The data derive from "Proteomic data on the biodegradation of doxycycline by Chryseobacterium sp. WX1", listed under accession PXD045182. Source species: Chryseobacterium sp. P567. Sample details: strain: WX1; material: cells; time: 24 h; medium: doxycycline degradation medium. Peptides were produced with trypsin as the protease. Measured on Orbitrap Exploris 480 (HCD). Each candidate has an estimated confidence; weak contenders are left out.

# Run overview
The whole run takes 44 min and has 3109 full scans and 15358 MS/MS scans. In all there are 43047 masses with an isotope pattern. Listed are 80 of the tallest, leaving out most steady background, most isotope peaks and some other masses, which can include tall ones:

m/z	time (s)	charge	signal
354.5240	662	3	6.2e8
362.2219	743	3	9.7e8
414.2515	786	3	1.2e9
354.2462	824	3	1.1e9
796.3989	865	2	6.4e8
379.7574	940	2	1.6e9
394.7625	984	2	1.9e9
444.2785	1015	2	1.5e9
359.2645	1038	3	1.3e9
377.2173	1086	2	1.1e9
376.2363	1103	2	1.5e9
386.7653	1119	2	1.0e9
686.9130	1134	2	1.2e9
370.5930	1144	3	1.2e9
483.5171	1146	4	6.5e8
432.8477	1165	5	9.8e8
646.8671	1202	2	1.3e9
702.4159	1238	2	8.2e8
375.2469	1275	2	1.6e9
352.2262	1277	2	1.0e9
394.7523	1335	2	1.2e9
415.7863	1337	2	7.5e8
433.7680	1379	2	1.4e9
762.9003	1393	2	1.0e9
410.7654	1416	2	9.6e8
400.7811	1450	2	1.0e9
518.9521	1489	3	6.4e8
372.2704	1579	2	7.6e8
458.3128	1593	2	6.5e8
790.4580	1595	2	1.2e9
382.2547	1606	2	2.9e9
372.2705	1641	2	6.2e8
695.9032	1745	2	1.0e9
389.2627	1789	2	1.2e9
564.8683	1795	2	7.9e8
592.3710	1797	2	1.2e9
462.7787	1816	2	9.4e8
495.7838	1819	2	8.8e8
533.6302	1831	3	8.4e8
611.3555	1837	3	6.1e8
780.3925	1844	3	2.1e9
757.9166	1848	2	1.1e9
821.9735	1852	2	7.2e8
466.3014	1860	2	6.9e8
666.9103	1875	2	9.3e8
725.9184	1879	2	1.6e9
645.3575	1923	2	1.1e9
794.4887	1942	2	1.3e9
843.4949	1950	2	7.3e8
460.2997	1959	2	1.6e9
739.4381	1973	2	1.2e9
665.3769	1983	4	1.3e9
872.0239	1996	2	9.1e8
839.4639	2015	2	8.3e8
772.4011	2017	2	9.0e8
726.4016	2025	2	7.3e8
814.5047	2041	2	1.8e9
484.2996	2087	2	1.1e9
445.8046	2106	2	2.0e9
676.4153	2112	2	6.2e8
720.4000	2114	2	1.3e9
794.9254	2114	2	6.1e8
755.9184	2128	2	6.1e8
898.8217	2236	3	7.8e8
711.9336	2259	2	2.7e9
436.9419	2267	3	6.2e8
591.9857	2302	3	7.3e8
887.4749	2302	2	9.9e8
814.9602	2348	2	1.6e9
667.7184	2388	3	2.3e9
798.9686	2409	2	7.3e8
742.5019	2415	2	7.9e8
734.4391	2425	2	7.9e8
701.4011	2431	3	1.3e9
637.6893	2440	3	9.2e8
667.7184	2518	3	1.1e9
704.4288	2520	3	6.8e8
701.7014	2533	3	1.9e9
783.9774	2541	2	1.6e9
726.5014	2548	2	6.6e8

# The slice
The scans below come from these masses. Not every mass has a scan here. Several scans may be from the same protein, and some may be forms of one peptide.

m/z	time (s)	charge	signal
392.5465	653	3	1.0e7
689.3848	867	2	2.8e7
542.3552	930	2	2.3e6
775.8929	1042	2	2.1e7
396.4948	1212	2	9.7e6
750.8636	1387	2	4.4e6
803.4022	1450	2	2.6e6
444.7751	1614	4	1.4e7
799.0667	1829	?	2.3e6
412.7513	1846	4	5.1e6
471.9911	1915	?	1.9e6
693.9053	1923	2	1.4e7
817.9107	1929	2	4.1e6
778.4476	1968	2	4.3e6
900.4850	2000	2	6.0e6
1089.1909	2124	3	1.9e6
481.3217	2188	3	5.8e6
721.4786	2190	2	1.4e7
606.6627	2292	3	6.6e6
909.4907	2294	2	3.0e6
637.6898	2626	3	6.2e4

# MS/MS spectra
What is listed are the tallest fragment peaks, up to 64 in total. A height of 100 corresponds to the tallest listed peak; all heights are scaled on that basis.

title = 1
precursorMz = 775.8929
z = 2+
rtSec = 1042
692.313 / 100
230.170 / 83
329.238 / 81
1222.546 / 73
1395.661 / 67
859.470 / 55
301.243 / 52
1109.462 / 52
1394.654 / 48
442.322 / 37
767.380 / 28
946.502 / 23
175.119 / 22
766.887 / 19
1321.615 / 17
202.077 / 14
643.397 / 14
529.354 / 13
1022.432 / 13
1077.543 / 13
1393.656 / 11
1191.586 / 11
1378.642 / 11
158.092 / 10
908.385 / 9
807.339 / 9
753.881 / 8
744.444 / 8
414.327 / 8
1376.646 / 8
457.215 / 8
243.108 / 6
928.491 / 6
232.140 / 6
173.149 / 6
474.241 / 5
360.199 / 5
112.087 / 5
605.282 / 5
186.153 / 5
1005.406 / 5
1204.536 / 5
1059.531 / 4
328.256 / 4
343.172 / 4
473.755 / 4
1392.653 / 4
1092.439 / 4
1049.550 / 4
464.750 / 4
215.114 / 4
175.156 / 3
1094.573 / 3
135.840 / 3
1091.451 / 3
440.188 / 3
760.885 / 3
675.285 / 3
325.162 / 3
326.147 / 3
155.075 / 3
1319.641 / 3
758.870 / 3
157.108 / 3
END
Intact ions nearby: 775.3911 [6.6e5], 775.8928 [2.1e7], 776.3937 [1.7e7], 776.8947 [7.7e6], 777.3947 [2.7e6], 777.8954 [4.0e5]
Annotation:
- 112.09: imm(R-NH3)
- 157.11: y1-H2O
- 158.09: y1-NH3
- 175.12: y1
- 215.11: y2-NH3
- 230.17: tag ion
- 232.14: y2
- 243.11: internal-NQ
- 301.24: a1
- 329.24: b1
- 343.17: y3-NH3
- 360.20: y3
- 414.33: a2
- 442.32: b2
- 457.22: y4-NH3
- 474.24: y4
- 529.35: b3
- 643.40: b4
- 766.89: prec-H2O^2
- 767.38: prec-NH3^2
- 908.39: y8
- 1005.41: y9-NH3
- 1022.43: y9
- 1049.55: a8
- 1059.53: b8-H2O
- 1077.54: b8
- 1091.45: y10-H2O
- 1092.44: y10-NH3
- 1109.46: y10
- 1191.59: b9
- 1204.54: y11-H2O
- 1222.55: y11
- 1319.64: b10
Candidate: [+229.1629]-VISNADPLNQGR + a calcium ion in place of two protons (+37.947 Da) (site open)
Conf.: highly likely, 90%
Source protein: Vgr family protein (EU348_20590, A0A411DSY7, Chryseobacterium indologenes)

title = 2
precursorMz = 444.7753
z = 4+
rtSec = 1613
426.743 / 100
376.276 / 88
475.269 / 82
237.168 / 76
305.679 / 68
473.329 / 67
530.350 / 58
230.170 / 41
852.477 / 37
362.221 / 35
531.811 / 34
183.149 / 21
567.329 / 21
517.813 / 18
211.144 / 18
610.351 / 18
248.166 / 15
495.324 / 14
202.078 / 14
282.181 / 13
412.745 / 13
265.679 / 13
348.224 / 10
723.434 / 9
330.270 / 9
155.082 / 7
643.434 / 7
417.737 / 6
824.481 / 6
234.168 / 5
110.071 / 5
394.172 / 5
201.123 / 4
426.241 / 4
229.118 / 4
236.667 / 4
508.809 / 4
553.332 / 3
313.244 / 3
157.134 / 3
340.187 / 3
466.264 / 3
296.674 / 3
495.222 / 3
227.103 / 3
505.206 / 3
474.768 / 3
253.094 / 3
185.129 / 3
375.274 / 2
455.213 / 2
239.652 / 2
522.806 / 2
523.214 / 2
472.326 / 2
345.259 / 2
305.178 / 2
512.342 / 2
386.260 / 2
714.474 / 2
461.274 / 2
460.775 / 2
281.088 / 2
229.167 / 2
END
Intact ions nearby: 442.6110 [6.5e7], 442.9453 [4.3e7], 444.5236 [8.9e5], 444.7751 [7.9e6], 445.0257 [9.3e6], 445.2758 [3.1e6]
Annotation:
- 110.07: imm(H)
- 155.08: internal-GP
- 157.13: internal-LA-CO
- 183.15: internal-PL-CO
- 185.13: internal-LA
- 201.12: internal-DL-CO
- 211.14: internal-PL
- 227.10: internal-EP
- 229.12: internal-DL
- 230.17: tag ion
- 237.17: y2^2
- 239.65: b2-NH3^2
- 248.17: b2^2
- 253.09: internal-HD
- 265.68: y3^2
- 282.18: internal-PLA
- 296.67: b3-H2O^2
- 305.68: b3^2
- 330.27: a1
- 340.19: internal-LEP
- 362.22: b4^2
- 376.28: y1
- 417.74: b5-H2O^2
- 426.74: b5^2
- 455.21: internal-DLEP
- 466.26: b6-H2O^2
- 473.33: y2
- 475.27: b6^2
- 495.22: internal-HDLE
- 495.32: b2
- 512.34: y3-H2O
- 522.81: b7-H2O^2
- 530.35: y3
- 531.81: b7^2
- 567.33: b8^2
- 610.35: b3
- 643.43: y4
- 714.47: y5
- 723.43: b4
- 824.48: a5
- 852.48: b5
Candidate: K[+229.1629]HDLEPLALGPK[+229.1629]
Conf.: highly likely, 90%
Other candidates: [+229.1629]-KHDLEPLALGPK[+229.1629] - less likely, 10%
Too few site-determining ions to place the modification firmly.
Source protein: Histidine ammonia-lyase (hutH, A0A411DPB9, Chryseobacterium indologenes)

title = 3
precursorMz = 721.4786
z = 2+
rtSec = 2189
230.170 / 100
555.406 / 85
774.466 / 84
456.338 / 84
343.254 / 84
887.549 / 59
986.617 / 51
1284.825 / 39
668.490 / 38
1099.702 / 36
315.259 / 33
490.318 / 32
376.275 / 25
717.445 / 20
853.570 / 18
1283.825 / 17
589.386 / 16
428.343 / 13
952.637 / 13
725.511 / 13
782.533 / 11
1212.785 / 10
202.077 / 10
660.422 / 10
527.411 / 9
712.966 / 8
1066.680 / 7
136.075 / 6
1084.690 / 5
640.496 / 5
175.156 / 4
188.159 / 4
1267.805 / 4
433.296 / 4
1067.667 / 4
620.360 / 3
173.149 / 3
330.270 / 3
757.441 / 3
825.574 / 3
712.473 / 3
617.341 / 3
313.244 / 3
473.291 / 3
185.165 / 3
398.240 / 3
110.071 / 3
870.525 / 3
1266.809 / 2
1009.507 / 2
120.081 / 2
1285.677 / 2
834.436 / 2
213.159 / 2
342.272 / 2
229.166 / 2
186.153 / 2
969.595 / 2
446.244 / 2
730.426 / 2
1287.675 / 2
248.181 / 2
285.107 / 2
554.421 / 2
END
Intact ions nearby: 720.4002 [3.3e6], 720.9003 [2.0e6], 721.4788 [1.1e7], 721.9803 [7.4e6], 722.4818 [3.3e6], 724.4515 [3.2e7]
Annotation:
- 185.17: internal-IV-CO
- 213.16: internal-IV
- 230.17: tag ion
- 315.26: a1
- 343.25: b1
- 376.28: y1
- 428.34: a2
- 456.34: b2
- 473.29: y2-NH3
- 490.32: y2
- 527.41: a3
- 555.41: b3
- 589.39: y3
- 640.50: a4
- 660.42: y4
- 668.49: b4
- 712.47: prec-H2O^2
- 712.97: prec-NH3^2
- 717.45: y5
- 725.51: b5
- 757.44: y6-NH3
- 774.47: y6
- 782.53: b6
- 825.57: a7
- 853.57: b7
- 870.53: y7-NH3
- 887.55: y7
- 952.64: b8
- 969.60: y8-NH3
- 986.62: y8
- 1066.68: b9
- 1099.70: y9
Candidate: [+229.1629]-LIVIGGAVNK[+229.1629]
Conf.: almost certain, 99%
Source protein: Cyanophycinase (EU348_15955, A0A411DQF2, Chryseobacterium indologenes)

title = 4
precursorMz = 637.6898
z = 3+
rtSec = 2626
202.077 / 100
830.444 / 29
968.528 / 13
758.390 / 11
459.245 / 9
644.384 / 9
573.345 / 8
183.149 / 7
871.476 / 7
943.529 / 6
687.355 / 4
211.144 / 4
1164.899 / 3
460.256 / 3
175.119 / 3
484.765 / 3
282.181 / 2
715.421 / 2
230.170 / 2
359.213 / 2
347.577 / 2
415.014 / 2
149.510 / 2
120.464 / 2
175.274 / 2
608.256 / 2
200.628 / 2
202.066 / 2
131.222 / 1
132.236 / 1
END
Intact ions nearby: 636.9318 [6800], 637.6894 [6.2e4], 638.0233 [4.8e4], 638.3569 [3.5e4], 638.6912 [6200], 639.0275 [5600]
Annotation:
- 175.12: y1
- 183.15: internal-LP-CO
- 211.14: internal-LP
- 230.17: tag ion
- 282.18: internal-PLA
- 359.21: b1
- 459.25: y3
- 460.26: b2
- 484.77: y8^2
- 573.35: b3
- 644.38: b4
- 687.36: y5
- 715.42: b5
- 758.39: y6
- 830.44: b6
- 871.48: y7
- 943.53: b7
- 968.53: y8
Candidate: [+229.1629]-ETLAADLPLAIDHFR
Conf.: about even, 60%
Other candidates: [+229.1629]-ETLAADIPLAIDHFR - about even, 40%
The I/L forms fit the peaks equally well.
Source protein: Aldehyde dehydrogenase (EU348_04185, A0A411DJ84, Chryseobacterium indologenes)

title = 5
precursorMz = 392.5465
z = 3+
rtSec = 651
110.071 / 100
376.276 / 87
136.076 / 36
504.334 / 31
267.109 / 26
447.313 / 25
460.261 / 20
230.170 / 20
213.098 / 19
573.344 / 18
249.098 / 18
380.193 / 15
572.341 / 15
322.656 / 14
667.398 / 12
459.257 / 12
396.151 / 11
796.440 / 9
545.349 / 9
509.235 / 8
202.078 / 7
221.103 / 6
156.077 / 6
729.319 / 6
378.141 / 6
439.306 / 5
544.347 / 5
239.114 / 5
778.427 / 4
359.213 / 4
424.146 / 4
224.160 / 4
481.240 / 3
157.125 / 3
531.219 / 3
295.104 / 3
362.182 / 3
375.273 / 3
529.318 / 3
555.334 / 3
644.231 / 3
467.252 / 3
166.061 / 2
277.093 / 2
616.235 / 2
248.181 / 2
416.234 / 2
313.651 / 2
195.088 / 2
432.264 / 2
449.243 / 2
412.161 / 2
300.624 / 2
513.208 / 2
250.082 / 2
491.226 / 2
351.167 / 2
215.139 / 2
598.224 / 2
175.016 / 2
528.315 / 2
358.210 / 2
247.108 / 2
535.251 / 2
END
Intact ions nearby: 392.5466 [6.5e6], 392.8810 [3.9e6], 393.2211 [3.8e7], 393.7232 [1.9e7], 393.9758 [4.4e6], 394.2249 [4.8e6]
Annotation:
- 110.07: imm(H)
- 136.08: imm(Y)
- 215.14: a2
- 224.16: y2^2
- 230.17: tag ion
- 239.11: internal-EH-CO
- 249.10: internal-EH-H2O
- 267.11: internal-EH
- 362.18: b3-H2O
- 376.28: y1
- 378.14: internal-EHE-H2O
- 380.19: b3
- 396.15: internal-EHE
- 447.31: y2
- 467.25: y6^2
- 481.24: a4
- 491.23: b4-H2O
- 504.33: y3
- 509.24: b4
- 667.40: y4
- 729.32: b6
- 778.43: y5-H2O
- 796.44: y5
Candidate: LEHEYGAK[+229.1629]
Conf.: almost certain, 99%
Source protein: Peptide chain release factor 3 (prfC, A0A411DLG4, Chryseobacterium indologenes)

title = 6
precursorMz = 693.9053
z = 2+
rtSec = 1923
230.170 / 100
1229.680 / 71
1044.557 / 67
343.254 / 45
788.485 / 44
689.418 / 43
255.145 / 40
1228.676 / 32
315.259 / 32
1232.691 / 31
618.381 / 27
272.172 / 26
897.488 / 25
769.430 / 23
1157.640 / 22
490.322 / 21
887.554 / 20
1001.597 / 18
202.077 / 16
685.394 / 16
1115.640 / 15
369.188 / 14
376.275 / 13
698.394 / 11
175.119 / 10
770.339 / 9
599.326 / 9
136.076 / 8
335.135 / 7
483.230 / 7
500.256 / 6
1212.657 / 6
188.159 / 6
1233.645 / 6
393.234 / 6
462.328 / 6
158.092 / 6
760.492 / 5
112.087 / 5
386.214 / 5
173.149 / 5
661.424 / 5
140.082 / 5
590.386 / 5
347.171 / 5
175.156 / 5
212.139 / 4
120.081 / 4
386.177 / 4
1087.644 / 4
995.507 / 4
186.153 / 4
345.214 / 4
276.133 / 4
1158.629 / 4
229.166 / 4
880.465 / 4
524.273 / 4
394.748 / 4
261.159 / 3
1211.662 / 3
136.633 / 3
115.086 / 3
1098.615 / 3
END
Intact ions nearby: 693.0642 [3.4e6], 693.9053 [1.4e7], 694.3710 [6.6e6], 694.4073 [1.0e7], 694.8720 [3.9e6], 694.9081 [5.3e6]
Annotation:
- 112.09: imm(R-NH3)
- 120.08: imm(F)
- 158.09: y1-NH3
- 175.12: y1
- 230.17: tag ion
- 255.15: y2-NH3
- 272.17: y2
- 276.13: internal-FQ
- 315.26: a1
- 343.25: b1
- 347.17: internal-FQA
- 369.19: y3-NH3
- 386.21: y3
- 462.33: a2
- 483.23: y4-NH3
- 490.32: b2
- 500.26: y4
- 590.39: a3
- 599.33: y5
- 618.38: b3
- 661.42: a4
- 685.39: prec-NH3^2
- 689.42: b4
- 698.39: y6
- 760.49: a5
- 769.43: y7
- 788.49: b5
- 880.47: y8-NH3
- 887.55: b6
- 897.49: y8
- 1001.60: b7
- 1044.56: y9
- 1087.64: a8
- 1098.62: b8-NH3
- 1115.64: b8
Candidate: [+229.1629]-LFQAVVNNPR
Conf.: almost certain, 99%
Source protein: Cyanophycinase (EU348_15955, A0A411DQF2, Chryseobacterium indologenes)

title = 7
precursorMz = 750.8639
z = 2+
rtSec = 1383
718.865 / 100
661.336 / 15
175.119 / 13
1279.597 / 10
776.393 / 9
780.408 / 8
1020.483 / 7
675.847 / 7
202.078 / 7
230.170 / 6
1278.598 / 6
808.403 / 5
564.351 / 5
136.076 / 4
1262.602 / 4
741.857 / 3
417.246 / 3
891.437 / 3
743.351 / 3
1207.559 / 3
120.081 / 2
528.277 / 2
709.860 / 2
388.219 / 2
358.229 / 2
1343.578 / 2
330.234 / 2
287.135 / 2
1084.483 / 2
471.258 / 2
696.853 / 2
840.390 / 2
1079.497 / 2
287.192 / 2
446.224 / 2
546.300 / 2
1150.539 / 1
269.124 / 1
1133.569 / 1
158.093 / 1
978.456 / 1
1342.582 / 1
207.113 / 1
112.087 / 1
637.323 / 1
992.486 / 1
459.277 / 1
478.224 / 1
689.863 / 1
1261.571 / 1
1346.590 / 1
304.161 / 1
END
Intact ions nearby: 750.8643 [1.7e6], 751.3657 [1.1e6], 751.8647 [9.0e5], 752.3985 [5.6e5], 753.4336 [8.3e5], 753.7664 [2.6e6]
Annotation:
- 112.09: imm(R-NH3)
- 120.08: imm(F)
- 158.09: y1-NH3
- 175.12: y1
- 230.17: tag ion
- 287.14: y2-NH3
- 287.19: b1
- 304.16: y2
- 330.23: a2
- 358.23: b2
- 417.25: y3
- 459.28: b3
- 528.28: y4-H2O
- 661.34: b5
- 718.87: prec-CH4SO^2
- 741.86: prec-H2O^2
- 776.39: y6-CH4SO
- 780.41: a6
- 808.40: b6
- 840.39: y6
- 891.44: b7-CH4SO
- 978.46: y8-CH4SO
- 1020.48: b8-CH4SO
- 1079.50: y9-CH4SO
- 1084.48: b8
- 1133.57: b9-CH4SO
- 1150.54: y10-CH4SO
- 1262.60: b10-CH4SO
Candidate: [+229.1629]-GATSDFM[+15.9949]EIER
Conf.: almost certain, 99%
Source protein: Peptide chain release factor 3 (prfC, A0A411DLG4, Chryseobacterium indologenes)

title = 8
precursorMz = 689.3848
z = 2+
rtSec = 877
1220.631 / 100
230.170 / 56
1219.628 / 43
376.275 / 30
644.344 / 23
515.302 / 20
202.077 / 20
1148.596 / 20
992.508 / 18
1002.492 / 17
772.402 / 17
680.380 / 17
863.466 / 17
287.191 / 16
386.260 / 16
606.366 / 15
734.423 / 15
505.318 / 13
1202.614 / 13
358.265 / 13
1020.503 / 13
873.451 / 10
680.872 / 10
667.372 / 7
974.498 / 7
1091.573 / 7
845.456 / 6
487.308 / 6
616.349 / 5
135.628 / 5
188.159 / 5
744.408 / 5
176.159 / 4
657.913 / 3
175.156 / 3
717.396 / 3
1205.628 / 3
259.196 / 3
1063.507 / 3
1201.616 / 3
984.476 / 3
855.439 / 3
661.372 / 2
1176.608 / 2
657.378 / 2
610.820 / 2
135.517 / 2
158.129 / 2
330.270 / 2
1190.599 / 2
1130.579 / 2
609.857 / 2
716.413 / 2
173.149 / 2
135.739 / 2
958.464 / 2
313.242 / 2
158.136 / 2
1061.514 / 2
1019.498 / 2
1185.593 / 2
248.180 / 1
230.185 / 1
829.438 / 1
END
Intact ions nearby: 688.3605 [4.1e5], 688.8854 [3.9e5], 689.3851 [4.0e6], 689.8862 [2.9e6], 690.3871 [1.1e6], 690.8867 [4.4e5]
Annotation:
- 230.17: tag ion
- 259.20: a1
- 287.19: b1
- 358.27: a2
- 376.28: y1
- 386.26: b2
- 487.31: a3
- 505.32: y2
- 515.30: b3
- 606.37: y3
- 616.35: a4
- 644.34: b4
- 680.38: prec-H2O^2
- 680.87: prec-NH3^2
- 716.41: y4-H2O
- 717.40: y4-NH3
- 734.42: y4
- 744.41: a5
- 772.40: b5
- 845.46: y5-H2O
- 855.44: b6-H2O
- 863.47: y5
- 873.45: b6
- 974.50: y6-H2O
- 984.48: b7-H2O
- 992.51: y6
- 1002.49: b7
- 1091.57: y7
Candidate: [+229.1629]-GVEEQTEK[+229.1629]
Conf.: almost certain, 99%
Source protein: Peptide chain release factor 3 (prfC, A0A411DLG4, Chryseobacterium indologenes)

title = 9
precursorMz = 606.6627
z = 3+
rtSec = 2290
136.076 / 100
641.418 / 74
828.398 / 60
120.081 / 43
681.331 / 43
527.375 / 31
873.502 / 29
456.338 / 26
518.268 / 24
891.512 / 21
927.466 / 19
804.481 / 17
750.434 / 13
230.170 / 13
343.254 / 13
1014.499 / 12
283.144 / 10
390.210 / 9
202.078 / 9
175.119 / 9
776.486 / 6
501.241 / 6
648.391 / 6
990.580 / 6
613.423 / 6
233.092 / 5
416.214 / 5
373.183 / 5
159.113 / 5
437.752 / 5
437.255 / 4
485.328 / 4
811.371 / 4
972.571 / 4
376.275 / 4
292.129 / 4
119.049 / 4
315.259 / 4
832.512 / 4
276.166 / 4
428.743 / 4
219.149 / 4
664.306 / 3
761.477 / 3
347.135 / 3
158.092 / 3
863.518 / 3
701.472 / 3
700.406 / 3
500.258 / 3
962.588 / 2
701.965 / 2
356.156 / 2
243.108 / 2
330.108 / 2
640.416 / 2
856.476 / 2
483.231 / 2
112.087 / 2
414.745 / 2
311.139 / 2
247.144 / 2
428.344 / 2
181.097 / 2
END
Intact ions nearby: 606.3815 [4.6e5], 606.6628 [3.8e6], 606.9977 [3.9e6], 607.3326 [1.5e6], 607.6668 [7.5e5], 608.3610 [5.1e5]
Annotation:
- 112.09: imm(R-NH3)
- 120.08: imm(F)
- 136.08: imm(Y)
- 158.09: y1-NH3
- 175.12: y1
- 219.15: internal-VF-CO
- 230.17: tag ion
- 243.11: internal-QN
- 247.14: internal-VF
- 276.17: y2
- 283.14: internal-FY-CO
- 292.13: internal-YQ
- 311.14: internal-FY
- 315.26: a1
- 343.25: b1
- 373.18: y3-NH3
- 390.21: y3
- 428.34: a2
- 456.34: b2
- 500.26: y4-H2O
- 501.24: y4-NH3
- 518.27: y4
- 527.38: b3
- 613.42: a4
- 641.42: b4
- 664.31: y5-NH3
- 681.33: y5
- 776.49: a5
- 804.48: b5
- 811.37: y6-NH3
- 828.40: y6
- 863.52: a6
- 873.50: b6-H2O
- 891.51: b6
- 927.47: y7
- 962.59: a7
- 972.57: b7-H2O
- 990.58: b7
- 1014.50: y8
Candidate: [+229.1629]-LLANYSVFYQNTR
Conf.: almost certain, 99%
Source protein: DNA starvation/stationary phase protection protein (EG352_17110, A0A1Z3W7A2, Chryseobacterium indologenes)

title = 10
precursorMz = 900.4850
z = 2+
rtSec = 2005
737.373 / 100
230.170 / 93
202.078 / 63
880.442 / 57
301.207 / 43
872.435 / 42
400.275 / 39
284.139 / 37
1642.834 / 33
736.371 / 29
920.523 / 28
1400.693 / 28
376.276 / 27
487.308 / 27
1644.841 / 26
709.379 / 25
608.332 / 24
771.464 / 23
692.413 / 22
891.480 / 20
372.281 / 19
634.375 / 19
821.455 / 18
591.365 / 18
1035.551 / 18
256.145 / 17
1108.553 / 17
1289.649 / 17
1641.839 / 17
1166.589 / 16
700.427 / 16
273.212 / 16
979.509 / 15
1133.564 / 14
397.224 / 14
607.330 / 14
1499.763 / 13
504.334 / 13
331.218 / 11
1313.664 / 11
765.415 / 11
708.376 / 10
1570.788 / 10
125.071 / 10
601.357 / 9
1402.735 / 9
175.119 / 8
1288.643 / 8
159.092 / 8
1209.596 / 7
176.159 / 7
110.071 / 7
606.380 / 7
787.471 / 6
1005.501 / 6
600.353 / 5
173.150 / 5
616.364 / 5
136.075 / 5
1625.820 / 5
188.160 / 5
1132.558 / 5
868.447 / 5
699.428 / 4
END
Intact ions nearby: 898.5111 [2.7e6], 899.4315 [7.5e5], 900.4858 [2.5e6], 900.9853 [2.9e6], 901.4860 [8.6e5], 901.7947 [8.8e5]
Annotation:
- 230.17: tag ion
- 273.21: a1
- 301.21: b1
- 372.28: a2
- 376.28: y1
- 400.28: b2
- 487.31: b3
- 504.33: y2
- 591.37: y3
- 606.38: a4
- 616.36: b4-H2O
- 634.38: b4
- 692.41: y4
- 765.42: b5
- 821.46: y5
- 880.44: b6
- 891.48: prec-H2O^2
- 920.52: y6
- 979.51: b7
- 1035.55: y7
- 1108.55: b8
- 1166.59: y8
- 1209.60: b9
- 1313.66: y9
- 1400.69: y10
- 1499.76: y11
Candidate: [+229.1629]-AVSFMDVETSQK[+229.1629]
Conf.: almost certain, 99%
Source protein: Vgr family protein (EU348_20590, A0A411DSY7, Chryseobacterium indologenes)

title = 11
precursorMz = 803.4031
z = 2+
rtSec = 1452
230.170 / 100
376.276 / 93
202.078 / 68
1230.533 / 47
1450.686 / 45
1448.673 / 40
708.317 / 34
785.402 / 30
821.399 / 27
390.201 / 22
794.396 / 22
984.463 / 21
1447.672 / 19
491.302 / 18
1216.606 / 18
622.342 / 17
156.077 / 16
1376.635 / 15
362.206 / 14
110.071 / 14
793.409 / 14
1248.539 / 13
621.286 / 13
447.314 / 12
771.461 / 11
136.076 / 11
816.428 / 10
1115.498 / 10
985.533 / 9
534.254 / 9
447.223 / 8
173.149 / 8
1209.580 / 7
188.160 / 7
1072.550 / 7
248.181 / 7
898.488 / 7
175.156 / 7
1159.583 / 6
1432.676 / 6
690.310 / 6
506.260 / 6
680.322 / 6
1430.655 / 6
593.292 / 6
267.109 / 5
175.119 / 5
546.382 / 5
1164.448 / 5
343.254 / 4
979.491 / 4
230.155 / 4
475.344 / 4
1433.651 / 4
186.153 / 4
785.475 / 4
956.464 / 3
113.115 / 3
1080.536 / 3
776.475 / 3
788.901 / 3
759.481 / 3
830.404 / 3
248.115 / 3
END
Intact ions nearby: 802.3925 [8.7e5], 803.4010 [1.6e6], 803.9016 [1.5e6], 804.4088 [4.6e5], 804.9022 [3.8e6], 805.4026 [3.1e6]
Annotation:
- 136.08: imm(Y)
- 230.17: tag ion
- 362.21: a1
- 376.28: y1
- 390.20: b1
- 447.22: b2
- 491.30: y2
- 506.26: a3
- 534.25: b3
- 593.29: a4
- 621.29: b4
- 622.34: y3
- 680.32: a5
- 690.31: b5-H2O
- 708.32: b5
- 785.40: y4
- 793.41: a6
- 794.40: prec-H2O^2
- 821.40: b6
- 898.49: y5
- 956.46: a7
- 984.46: b7
- 985.53: y6
- 1072.55: y7
- 1115.50: b8
- 1159.58: y8
- 1216.61: y9
- 1230.53: b9
Candidate: [+229.1629]-C[+57.0215]GSSSIYMDK[+229.1629]
Conf.: almost certain, 99%
Source protein: Vgr family protein (EU348_20590, A0A411DSY7, Chryseobacterium indologenes)

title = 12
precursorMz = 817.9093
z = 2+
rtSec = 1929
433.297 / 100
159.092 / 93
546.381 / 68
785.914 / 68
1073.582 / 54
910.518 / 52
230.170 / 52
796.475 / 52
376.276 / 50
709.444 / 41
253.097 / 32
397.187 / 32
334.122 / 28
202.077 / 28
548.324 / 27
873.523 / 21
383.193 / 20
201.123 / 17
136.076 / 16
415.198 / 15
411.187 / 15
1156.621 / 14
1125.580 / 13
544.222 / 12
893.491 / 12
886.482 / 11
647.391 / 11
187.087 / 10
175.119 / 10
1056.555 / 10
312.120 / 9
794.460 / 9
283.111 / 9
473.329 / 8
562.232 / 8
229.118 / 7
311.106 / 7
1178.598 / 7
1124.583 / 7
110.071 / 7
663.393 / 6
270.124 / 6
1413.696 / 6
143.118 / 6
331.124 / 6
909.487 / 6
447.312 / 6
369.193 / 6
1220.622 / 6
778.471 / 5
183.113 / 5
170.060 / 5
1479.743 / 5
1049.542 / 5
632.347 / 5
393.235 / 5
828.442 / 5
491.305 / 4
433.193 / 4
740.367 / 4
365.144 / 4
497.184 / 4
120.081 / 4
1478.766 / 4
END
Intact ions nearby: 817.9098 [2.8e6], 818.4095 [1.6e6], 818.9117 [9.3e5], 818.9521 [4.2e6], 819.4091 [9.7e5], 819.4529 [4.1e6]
Annotation:
- 136.08: imm(Y)
- 159.09: imm(W)
- 201.12: a2
- 229.12: b2
- 230.17: tag ion
- 283.11: internal-M[+15.9949]Y-CO
- 311.11: internal-M[+15.9949]Y
- 334.12: internal-WM[+15.9949]
- 365.14: internal-YNS
- 376.28: y1
- 397.19: b3-H2O
- 415.20: b3
- 433.19: internal-VWM[+15.9949]
- 433.30: y2
- 497.18: internal-WM[+15.9949]Y
- 544.22: b4-H2O
- 546.38: y3
- 562.23: b4
- 709.44: y4
- 778.47: y5-H2O
- 796.48: y5
- 893.49: y6-NH3
- 910.52: y6
- 1056.56: y7-NH3
- 1073.58: y7
- 1156.62: y8-CH4SO
- 1220.62: y8
Candidate: EVWM[+15.9949]YNSYLGK[+229.1629]
Conf.: almost certain, 99%
Source protein: DNA starvation/stationary phase protection protein (EG352_17110, A0A1Z3W7A2, Chryseobacterium indologenes)

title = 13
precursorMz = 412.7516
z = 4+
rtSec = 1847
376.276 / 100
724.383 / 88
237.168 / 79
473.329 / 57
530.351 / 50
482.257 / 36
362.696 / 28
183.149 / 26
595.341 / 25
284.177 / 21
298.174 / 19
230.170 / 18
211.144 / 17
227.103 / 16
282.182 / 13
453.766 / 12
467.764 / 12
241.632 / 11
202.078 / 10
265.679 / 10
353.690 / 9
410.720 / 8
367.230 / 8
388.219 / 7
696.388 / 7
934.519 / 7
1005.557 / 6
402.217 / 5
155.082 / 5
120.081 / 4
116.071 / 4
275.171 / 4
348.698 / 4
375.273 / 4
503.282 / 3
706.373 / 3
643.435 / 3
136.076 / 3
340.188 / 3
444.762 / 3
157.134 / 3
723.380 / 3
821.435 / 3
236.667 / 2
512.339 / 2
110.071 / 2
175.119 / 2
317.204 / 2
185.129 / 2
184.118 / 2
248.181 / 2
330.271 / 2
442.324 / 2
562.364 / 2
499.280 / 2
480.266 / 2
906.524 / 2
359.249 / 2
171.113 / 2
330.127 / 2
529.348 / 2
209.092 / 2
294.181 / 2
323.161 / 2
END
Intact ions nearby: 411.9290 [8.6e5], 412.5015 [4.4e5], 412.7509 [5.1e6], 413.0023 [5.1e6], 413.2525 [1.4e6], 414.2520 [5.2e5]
Against scan 2, the neutral mass is about 128.09 Da lighter. Shared peaks include scan 2's y1, y2, y2^2, y3, y3^2 and y4. Shifted by that mass, divided by the ion's charge: that scan's b2 to 367.23 (b1 here), b2^2 to 184.12 (b1^2 here), b3 to 482.26 (b2 here), b3^2 to 241.63 (b2^2 here), b4 to 595.34 (b3 here).
Annotation:
- 110.07: imm(H)
- 155.08: internal-GP
- 157.13: internal-LA-CO
- 171.11: internal-LG
- 183.15: internal-PL-CO
- 184.12: b1^2
- 185.13: internal-LA
- 209.09: internal-EP-H2O
- 211.14: internal-PL
- 227.10: internal-EP
- 230.17: tag ion
- 237.17: y2^2
- 241.63: b2^2
- 265.68: y3^2
- 282.18: internal-PLA
- 298.17: b3^2
- 340.19: internal-LEP
- 353.69: b4-H2O^2
- 359.25: y1-NH3
- 362.70: b4^2
- 367.23: b1
- 376.28: y1
- 402.22: b5-H2O^2
- 467.76: b6^2
- 473.33: y2
- 482.26: b2
- 503.28: b7^2
- 512.34: y3-H2O
- 530.35: y3
- 595.34: b3
- 643.44: y4
- 696.39: a4
- 706.37: b4-H2O
- 724.38: b4
- 821.44: b5
- 906.52: a6
- 934.52: b6
- 1005.56: b7
Candidate: [+229.1629]-HDLEPLALGPK[+229.1629]
Conf.: almost certain, 99%
Source protein: Histidine ammonia-lyase (hutH, A0A411DPB9, Chryseobacterium indologenes)

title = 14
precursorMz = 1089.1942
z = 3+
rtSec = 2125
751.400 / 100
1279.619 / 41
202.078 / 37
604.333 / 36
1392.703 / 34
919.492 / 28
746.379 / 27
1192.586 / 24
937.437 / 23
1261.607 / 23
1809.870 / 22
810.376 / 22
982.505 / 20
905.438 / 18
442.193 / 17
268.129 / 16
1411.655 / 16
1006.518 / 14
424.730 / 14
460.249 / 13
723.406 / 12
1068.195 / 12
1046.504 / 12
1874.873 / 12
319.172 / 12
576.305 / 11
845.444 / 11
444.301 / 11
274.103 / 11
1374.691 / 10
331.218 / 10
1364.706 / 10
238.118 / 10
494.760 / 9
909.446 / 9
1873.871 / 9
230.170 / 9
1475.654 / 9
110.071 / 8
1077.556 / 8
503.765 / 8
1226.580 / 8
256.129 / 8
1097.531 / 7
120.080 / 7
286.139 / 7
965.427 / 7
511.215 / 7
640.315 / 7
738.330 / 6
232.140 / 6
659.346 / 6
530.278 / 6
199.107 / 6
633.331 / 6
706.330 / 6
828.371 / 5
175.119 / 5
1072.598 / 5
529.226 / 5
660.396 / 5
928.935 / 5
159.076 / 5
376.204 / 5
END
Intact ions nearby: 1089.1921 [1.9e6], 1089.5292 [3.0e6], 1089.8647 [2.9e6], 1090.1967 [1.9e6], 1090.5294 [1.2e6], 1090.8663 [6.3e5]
Annotation:
- 110.07: imm(H)
- 120.08: imm(F)
- 159.08: internal-AS
- 175.12: y1
- 199.11: internal-PT
- 230.17: tag ion
- 232.14: y2
- 238.12: internal-PAS-H2O
- 256.13: internal-PAS
- 268.13: internal-PTS-H2O
- 274.10: internal-SAD
- 286.14: internal-PTS
- 319.17: y3
- 331.22: b1
- 442.19: internal-PASAD
- 444.30: b2
- 529.23: internal-PASADS
- 576.31: y6
- 604.33: b3
- 659.35: y7-CH4SO
- 706.33: y14-CH4SO^2
- 723.41: a4
- 738.33: y14^2
- 746.38: y8-CH4SO
- 751.40: b4
- 810.38: y8
- 845.44: y9-CH4SO
- 905.44: y18-CH4SO^2
- 909.45: y9
- 919.49: b6
- 937.44: y18^2
- 982.51: y10-CH4SO
- 1006.52: b7
- 1046.50: y10
- 1077.56: b8
- 1097.53: y11-CH4SO
- 1192.59: b9
- 1226.58: y12-CH4SO
- 1261.61: b10-H2O
- 1279.62: b10
- 1364.71: a11
- 1374.69: b11-H2O
- 1392.70: b11
- 1411.66: y14-CH4SO
- 1475.65: y14
- 1809.87: y18-CH4SO
- 1873.87: y18
- 1874.87: y18 13C
Candidate: [+229.1629]-TLC[+57.0215]FPASADSIPTSLGQEDHVSM[+15.9949]GSISGR
Conf.: almost certain, 99%
Source protein: Histidine ammonia-lyase (hutH, A0A411DPB9, Chryseobacterium indologenes)

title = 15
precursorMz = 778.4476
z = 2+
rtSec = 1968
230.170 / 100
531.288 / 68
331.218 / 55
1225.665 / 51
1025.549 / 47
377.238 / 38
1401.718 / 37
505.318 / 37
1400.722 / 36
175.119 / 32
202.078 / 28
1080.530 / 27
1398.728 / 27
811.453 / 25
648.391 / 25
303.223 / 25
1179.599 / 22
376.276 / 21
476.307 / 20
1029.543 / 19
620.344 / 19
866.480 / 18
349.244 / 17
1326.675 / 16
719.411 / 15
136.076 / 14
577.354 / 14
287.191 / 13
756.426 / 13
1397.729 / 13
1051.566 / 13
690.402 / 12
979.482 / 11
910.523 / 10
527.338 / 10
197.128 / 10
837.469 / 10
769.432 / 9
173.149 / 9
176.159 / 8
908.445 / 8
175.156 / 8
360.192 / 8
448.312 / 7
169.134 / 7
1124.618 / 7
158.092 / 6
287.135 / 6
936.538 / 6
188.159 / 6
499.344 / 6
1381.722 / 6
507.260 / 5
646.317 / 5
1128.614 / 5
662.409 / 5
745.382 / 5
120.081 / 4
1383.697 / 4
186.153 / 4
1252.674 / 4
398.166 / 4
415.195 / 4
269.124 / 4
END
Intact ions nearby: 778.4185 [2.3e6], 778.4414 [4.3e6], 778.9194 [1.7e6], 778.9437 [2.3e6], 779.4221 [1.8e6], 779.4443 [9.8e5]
Annotation:
- 120.08: imm(F)
- 136.08: imm(Y)
- 230.17: tag ion
- 303.22: a1
- 331.22: b1
- 360.19: internal-PVY
- 376.28: y1
- 499.34: a3
- 505.32: y2
- 507.26: internal-PVYF
- 527.34: b3
- 620.34: y3
- 662.41: a4
- 690.40: b4
- 719.41: y4
- 769.43: prec-H2O^2
- 837.47: b5
- 866.48: y5
- 936.54: b6
- 1029.54: y6
- 1051.57: b7
- 1128.61: y7
- 1225.67: y8
Candidate: [+229.1629]-TPVYFVDEK[+229.1629]
Conf.: highly likely, 90%
Source protein: Cell division protein FtsQ (EG352_14505, A0AAD0YWT5, Chryseobacterium indologenes)

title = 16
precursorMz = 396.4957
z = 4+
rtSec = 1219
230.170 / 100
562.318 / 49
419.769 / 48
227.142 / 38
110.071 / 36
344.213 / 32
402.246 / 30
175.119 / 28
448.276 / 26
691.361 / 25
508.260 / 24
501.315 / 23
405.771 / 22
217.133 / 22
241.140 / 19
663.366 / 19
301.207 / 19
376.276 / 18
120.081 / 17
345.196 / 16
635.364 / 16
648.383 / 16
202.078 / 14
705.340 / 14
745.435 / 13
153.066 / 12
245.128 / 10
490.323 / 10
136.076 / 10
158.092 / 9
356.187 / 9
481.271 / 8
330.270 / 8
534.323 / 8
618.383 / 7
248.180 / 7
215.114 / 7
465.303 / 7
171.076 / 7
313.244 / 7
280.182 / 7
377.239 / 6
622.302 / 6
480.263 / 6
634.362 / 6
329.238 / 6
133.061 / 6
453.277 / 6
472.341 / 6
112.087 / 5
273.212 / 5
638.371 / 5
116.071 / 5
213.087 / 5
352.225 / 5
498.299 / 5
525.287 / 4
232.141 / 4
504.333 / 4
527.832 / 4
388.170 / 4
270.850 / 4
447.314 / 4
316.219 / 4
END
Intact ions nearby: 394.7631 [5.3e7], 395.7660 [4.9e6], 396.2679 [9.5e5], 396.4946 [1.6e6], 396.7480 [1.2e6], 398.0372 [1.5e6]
Annotation:
- 110.07: imm(H)
- 112.09: imm(R-NH3)
- 120.08: imm(F)
- 158.09: y1-NH3
- 175.12: y1
- 215.11: y2-NH3
- 230.17: tag ion
- 232.14: y2
- 241.14: b2^2
- 280.18: b3^3
- 316.22: a1
- 344.21: b1
- 402.25: y4
- 419.77: b3^2
- 453.28: a2
- 481.27: b2
- 501.32: y5
- 648.38: y6
- 745.44: y7
Candidate: [+229.1629]-NHK[+229.1629]PFVGLGR
Conf.: highly likely, 95%
Source protein: DUF2490 domain-containing protein (EU348_21915, A0A411DTH0, Chryseobacterium indologenes)

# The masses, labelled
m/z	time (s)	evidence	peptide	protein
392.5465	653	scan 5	LEHEYGAK[+229.1629]	prfC
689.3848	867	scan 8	[+229.1629]-GVEEQTEK[+229.1629]	prfC
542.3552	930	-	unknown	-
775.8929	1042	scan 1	[+229.1629]-VISNADPLNQGR with a calcium ion in place of two protons (+37.947 Da) (unlocalised)	Vgr family protein (A0A411DSY7)
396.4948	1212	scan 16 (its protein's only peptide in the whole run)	[+229.1629]-NHK[+229.1629]PFVGLGR	DUF2490 domain-containing protein (A0A411DTH0) (rests on one peptide)
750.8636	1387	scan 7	[+229.1629]-GATSDFM[+15.9949]EIER	prfC
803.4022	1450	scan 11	[+229.1629]-C[+57.0215]GSSSIYMDK[+229.1629]	Vgr family protein (A0A411DSY7)
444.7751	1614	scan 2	K[+229.1629]HDLEPLALGPK[+229.1629] (site uncertain)	hutH
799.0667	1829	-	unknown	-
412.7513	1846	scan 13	[+229.1629]-HDLEPLALGPK[+229.1629]	hutH
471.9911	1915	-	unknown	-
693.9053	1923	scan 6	[+229.1629]-LFQAVVNNPR	Cyanophycinase (A0A411DQF2)
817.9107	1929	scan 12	EVWM[+15.9949]YNSYLGK[+229.1629]	DNA starvation/stationary phase protection protein (A0A1Z3W7A2)
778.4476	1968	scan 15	[+229.1629]-TPVYFVDEK[+229.1629]	Cell division protein FtsQ (A0AAD0YWT5)
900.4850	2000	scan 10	[+229.1629]-AVSFMDVETSQK[+229.1629]	Vgr family protein (A0A411DSY7)
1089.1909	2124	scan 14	[+229.1629]-TLC[+57.0215]FPASADSIPTSLGQEDHVSM[+15.9949]GSISGR	hutH
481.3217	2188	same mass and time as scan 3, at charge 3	[+229.1629]-LIVIGGAVNK[+229.1629]	Cyanophycinase (A0A411DQF2)
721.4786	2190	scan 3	[+229.1629]-LIVIGGAVNK[+229.1629]	Cyanophycinase (A0A411DQF2)
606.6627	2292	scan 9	[+229.1629]-LLANYSVFYQNTR	DNA starvation/stationary phase protection protein (A0A1Z3W7A2)
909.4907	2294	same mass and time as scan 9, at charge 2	[+229.1629]-LLANYSVFYQNTR	DNA starvation/stationary phase protection protein (A0A1Z3W7A2)
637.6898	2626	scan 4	[+229.1629]-ETLAADLPLAIDHFR (I or L uncertain)	Aldehyde dehydrogenase (A0A411DJ84)

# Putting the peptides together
- Scans 1, 10 and 11: 3 peptides of Vgr family protein (EU348_20590, A0A411DSY7, Chryseobacterium indologenes). These scans cover residues 380-391, 483-494 and 622-631 of its 720 residues.
- Scans 2, 13 and 14: 3 peptides of Histidine ammonia-lyase (hutH, A0A411DPB9, Chryseobacterium indologenes). These scans cover residues 175-186 and 392-420 of its 497 residues.
- Scans 3 and 6: 2 peptides of Cyanophycinase (EU348_15955, A0A411DQF2, Chryseobacterium indologenes). These scans cover residues 8-17 and 201-210 of its 296 residues.
- Scans 5, 7 and 8: 3 peptides of Peptide chain release factor 3 (prfC, A0A411DLG4, Chryseobacterium indologenes). These scans cover residues 52-62, 116-123 and 451-458 of its 531 residues.
- Scans 9 and 12: 2 peptides of DNA starvation/stationary phase protection protein (EG352_17110, A0A1Z3W7A2, Chryseobacterium indologenes). These scans cover residues 24-36 and 148-158 of its 158 residues.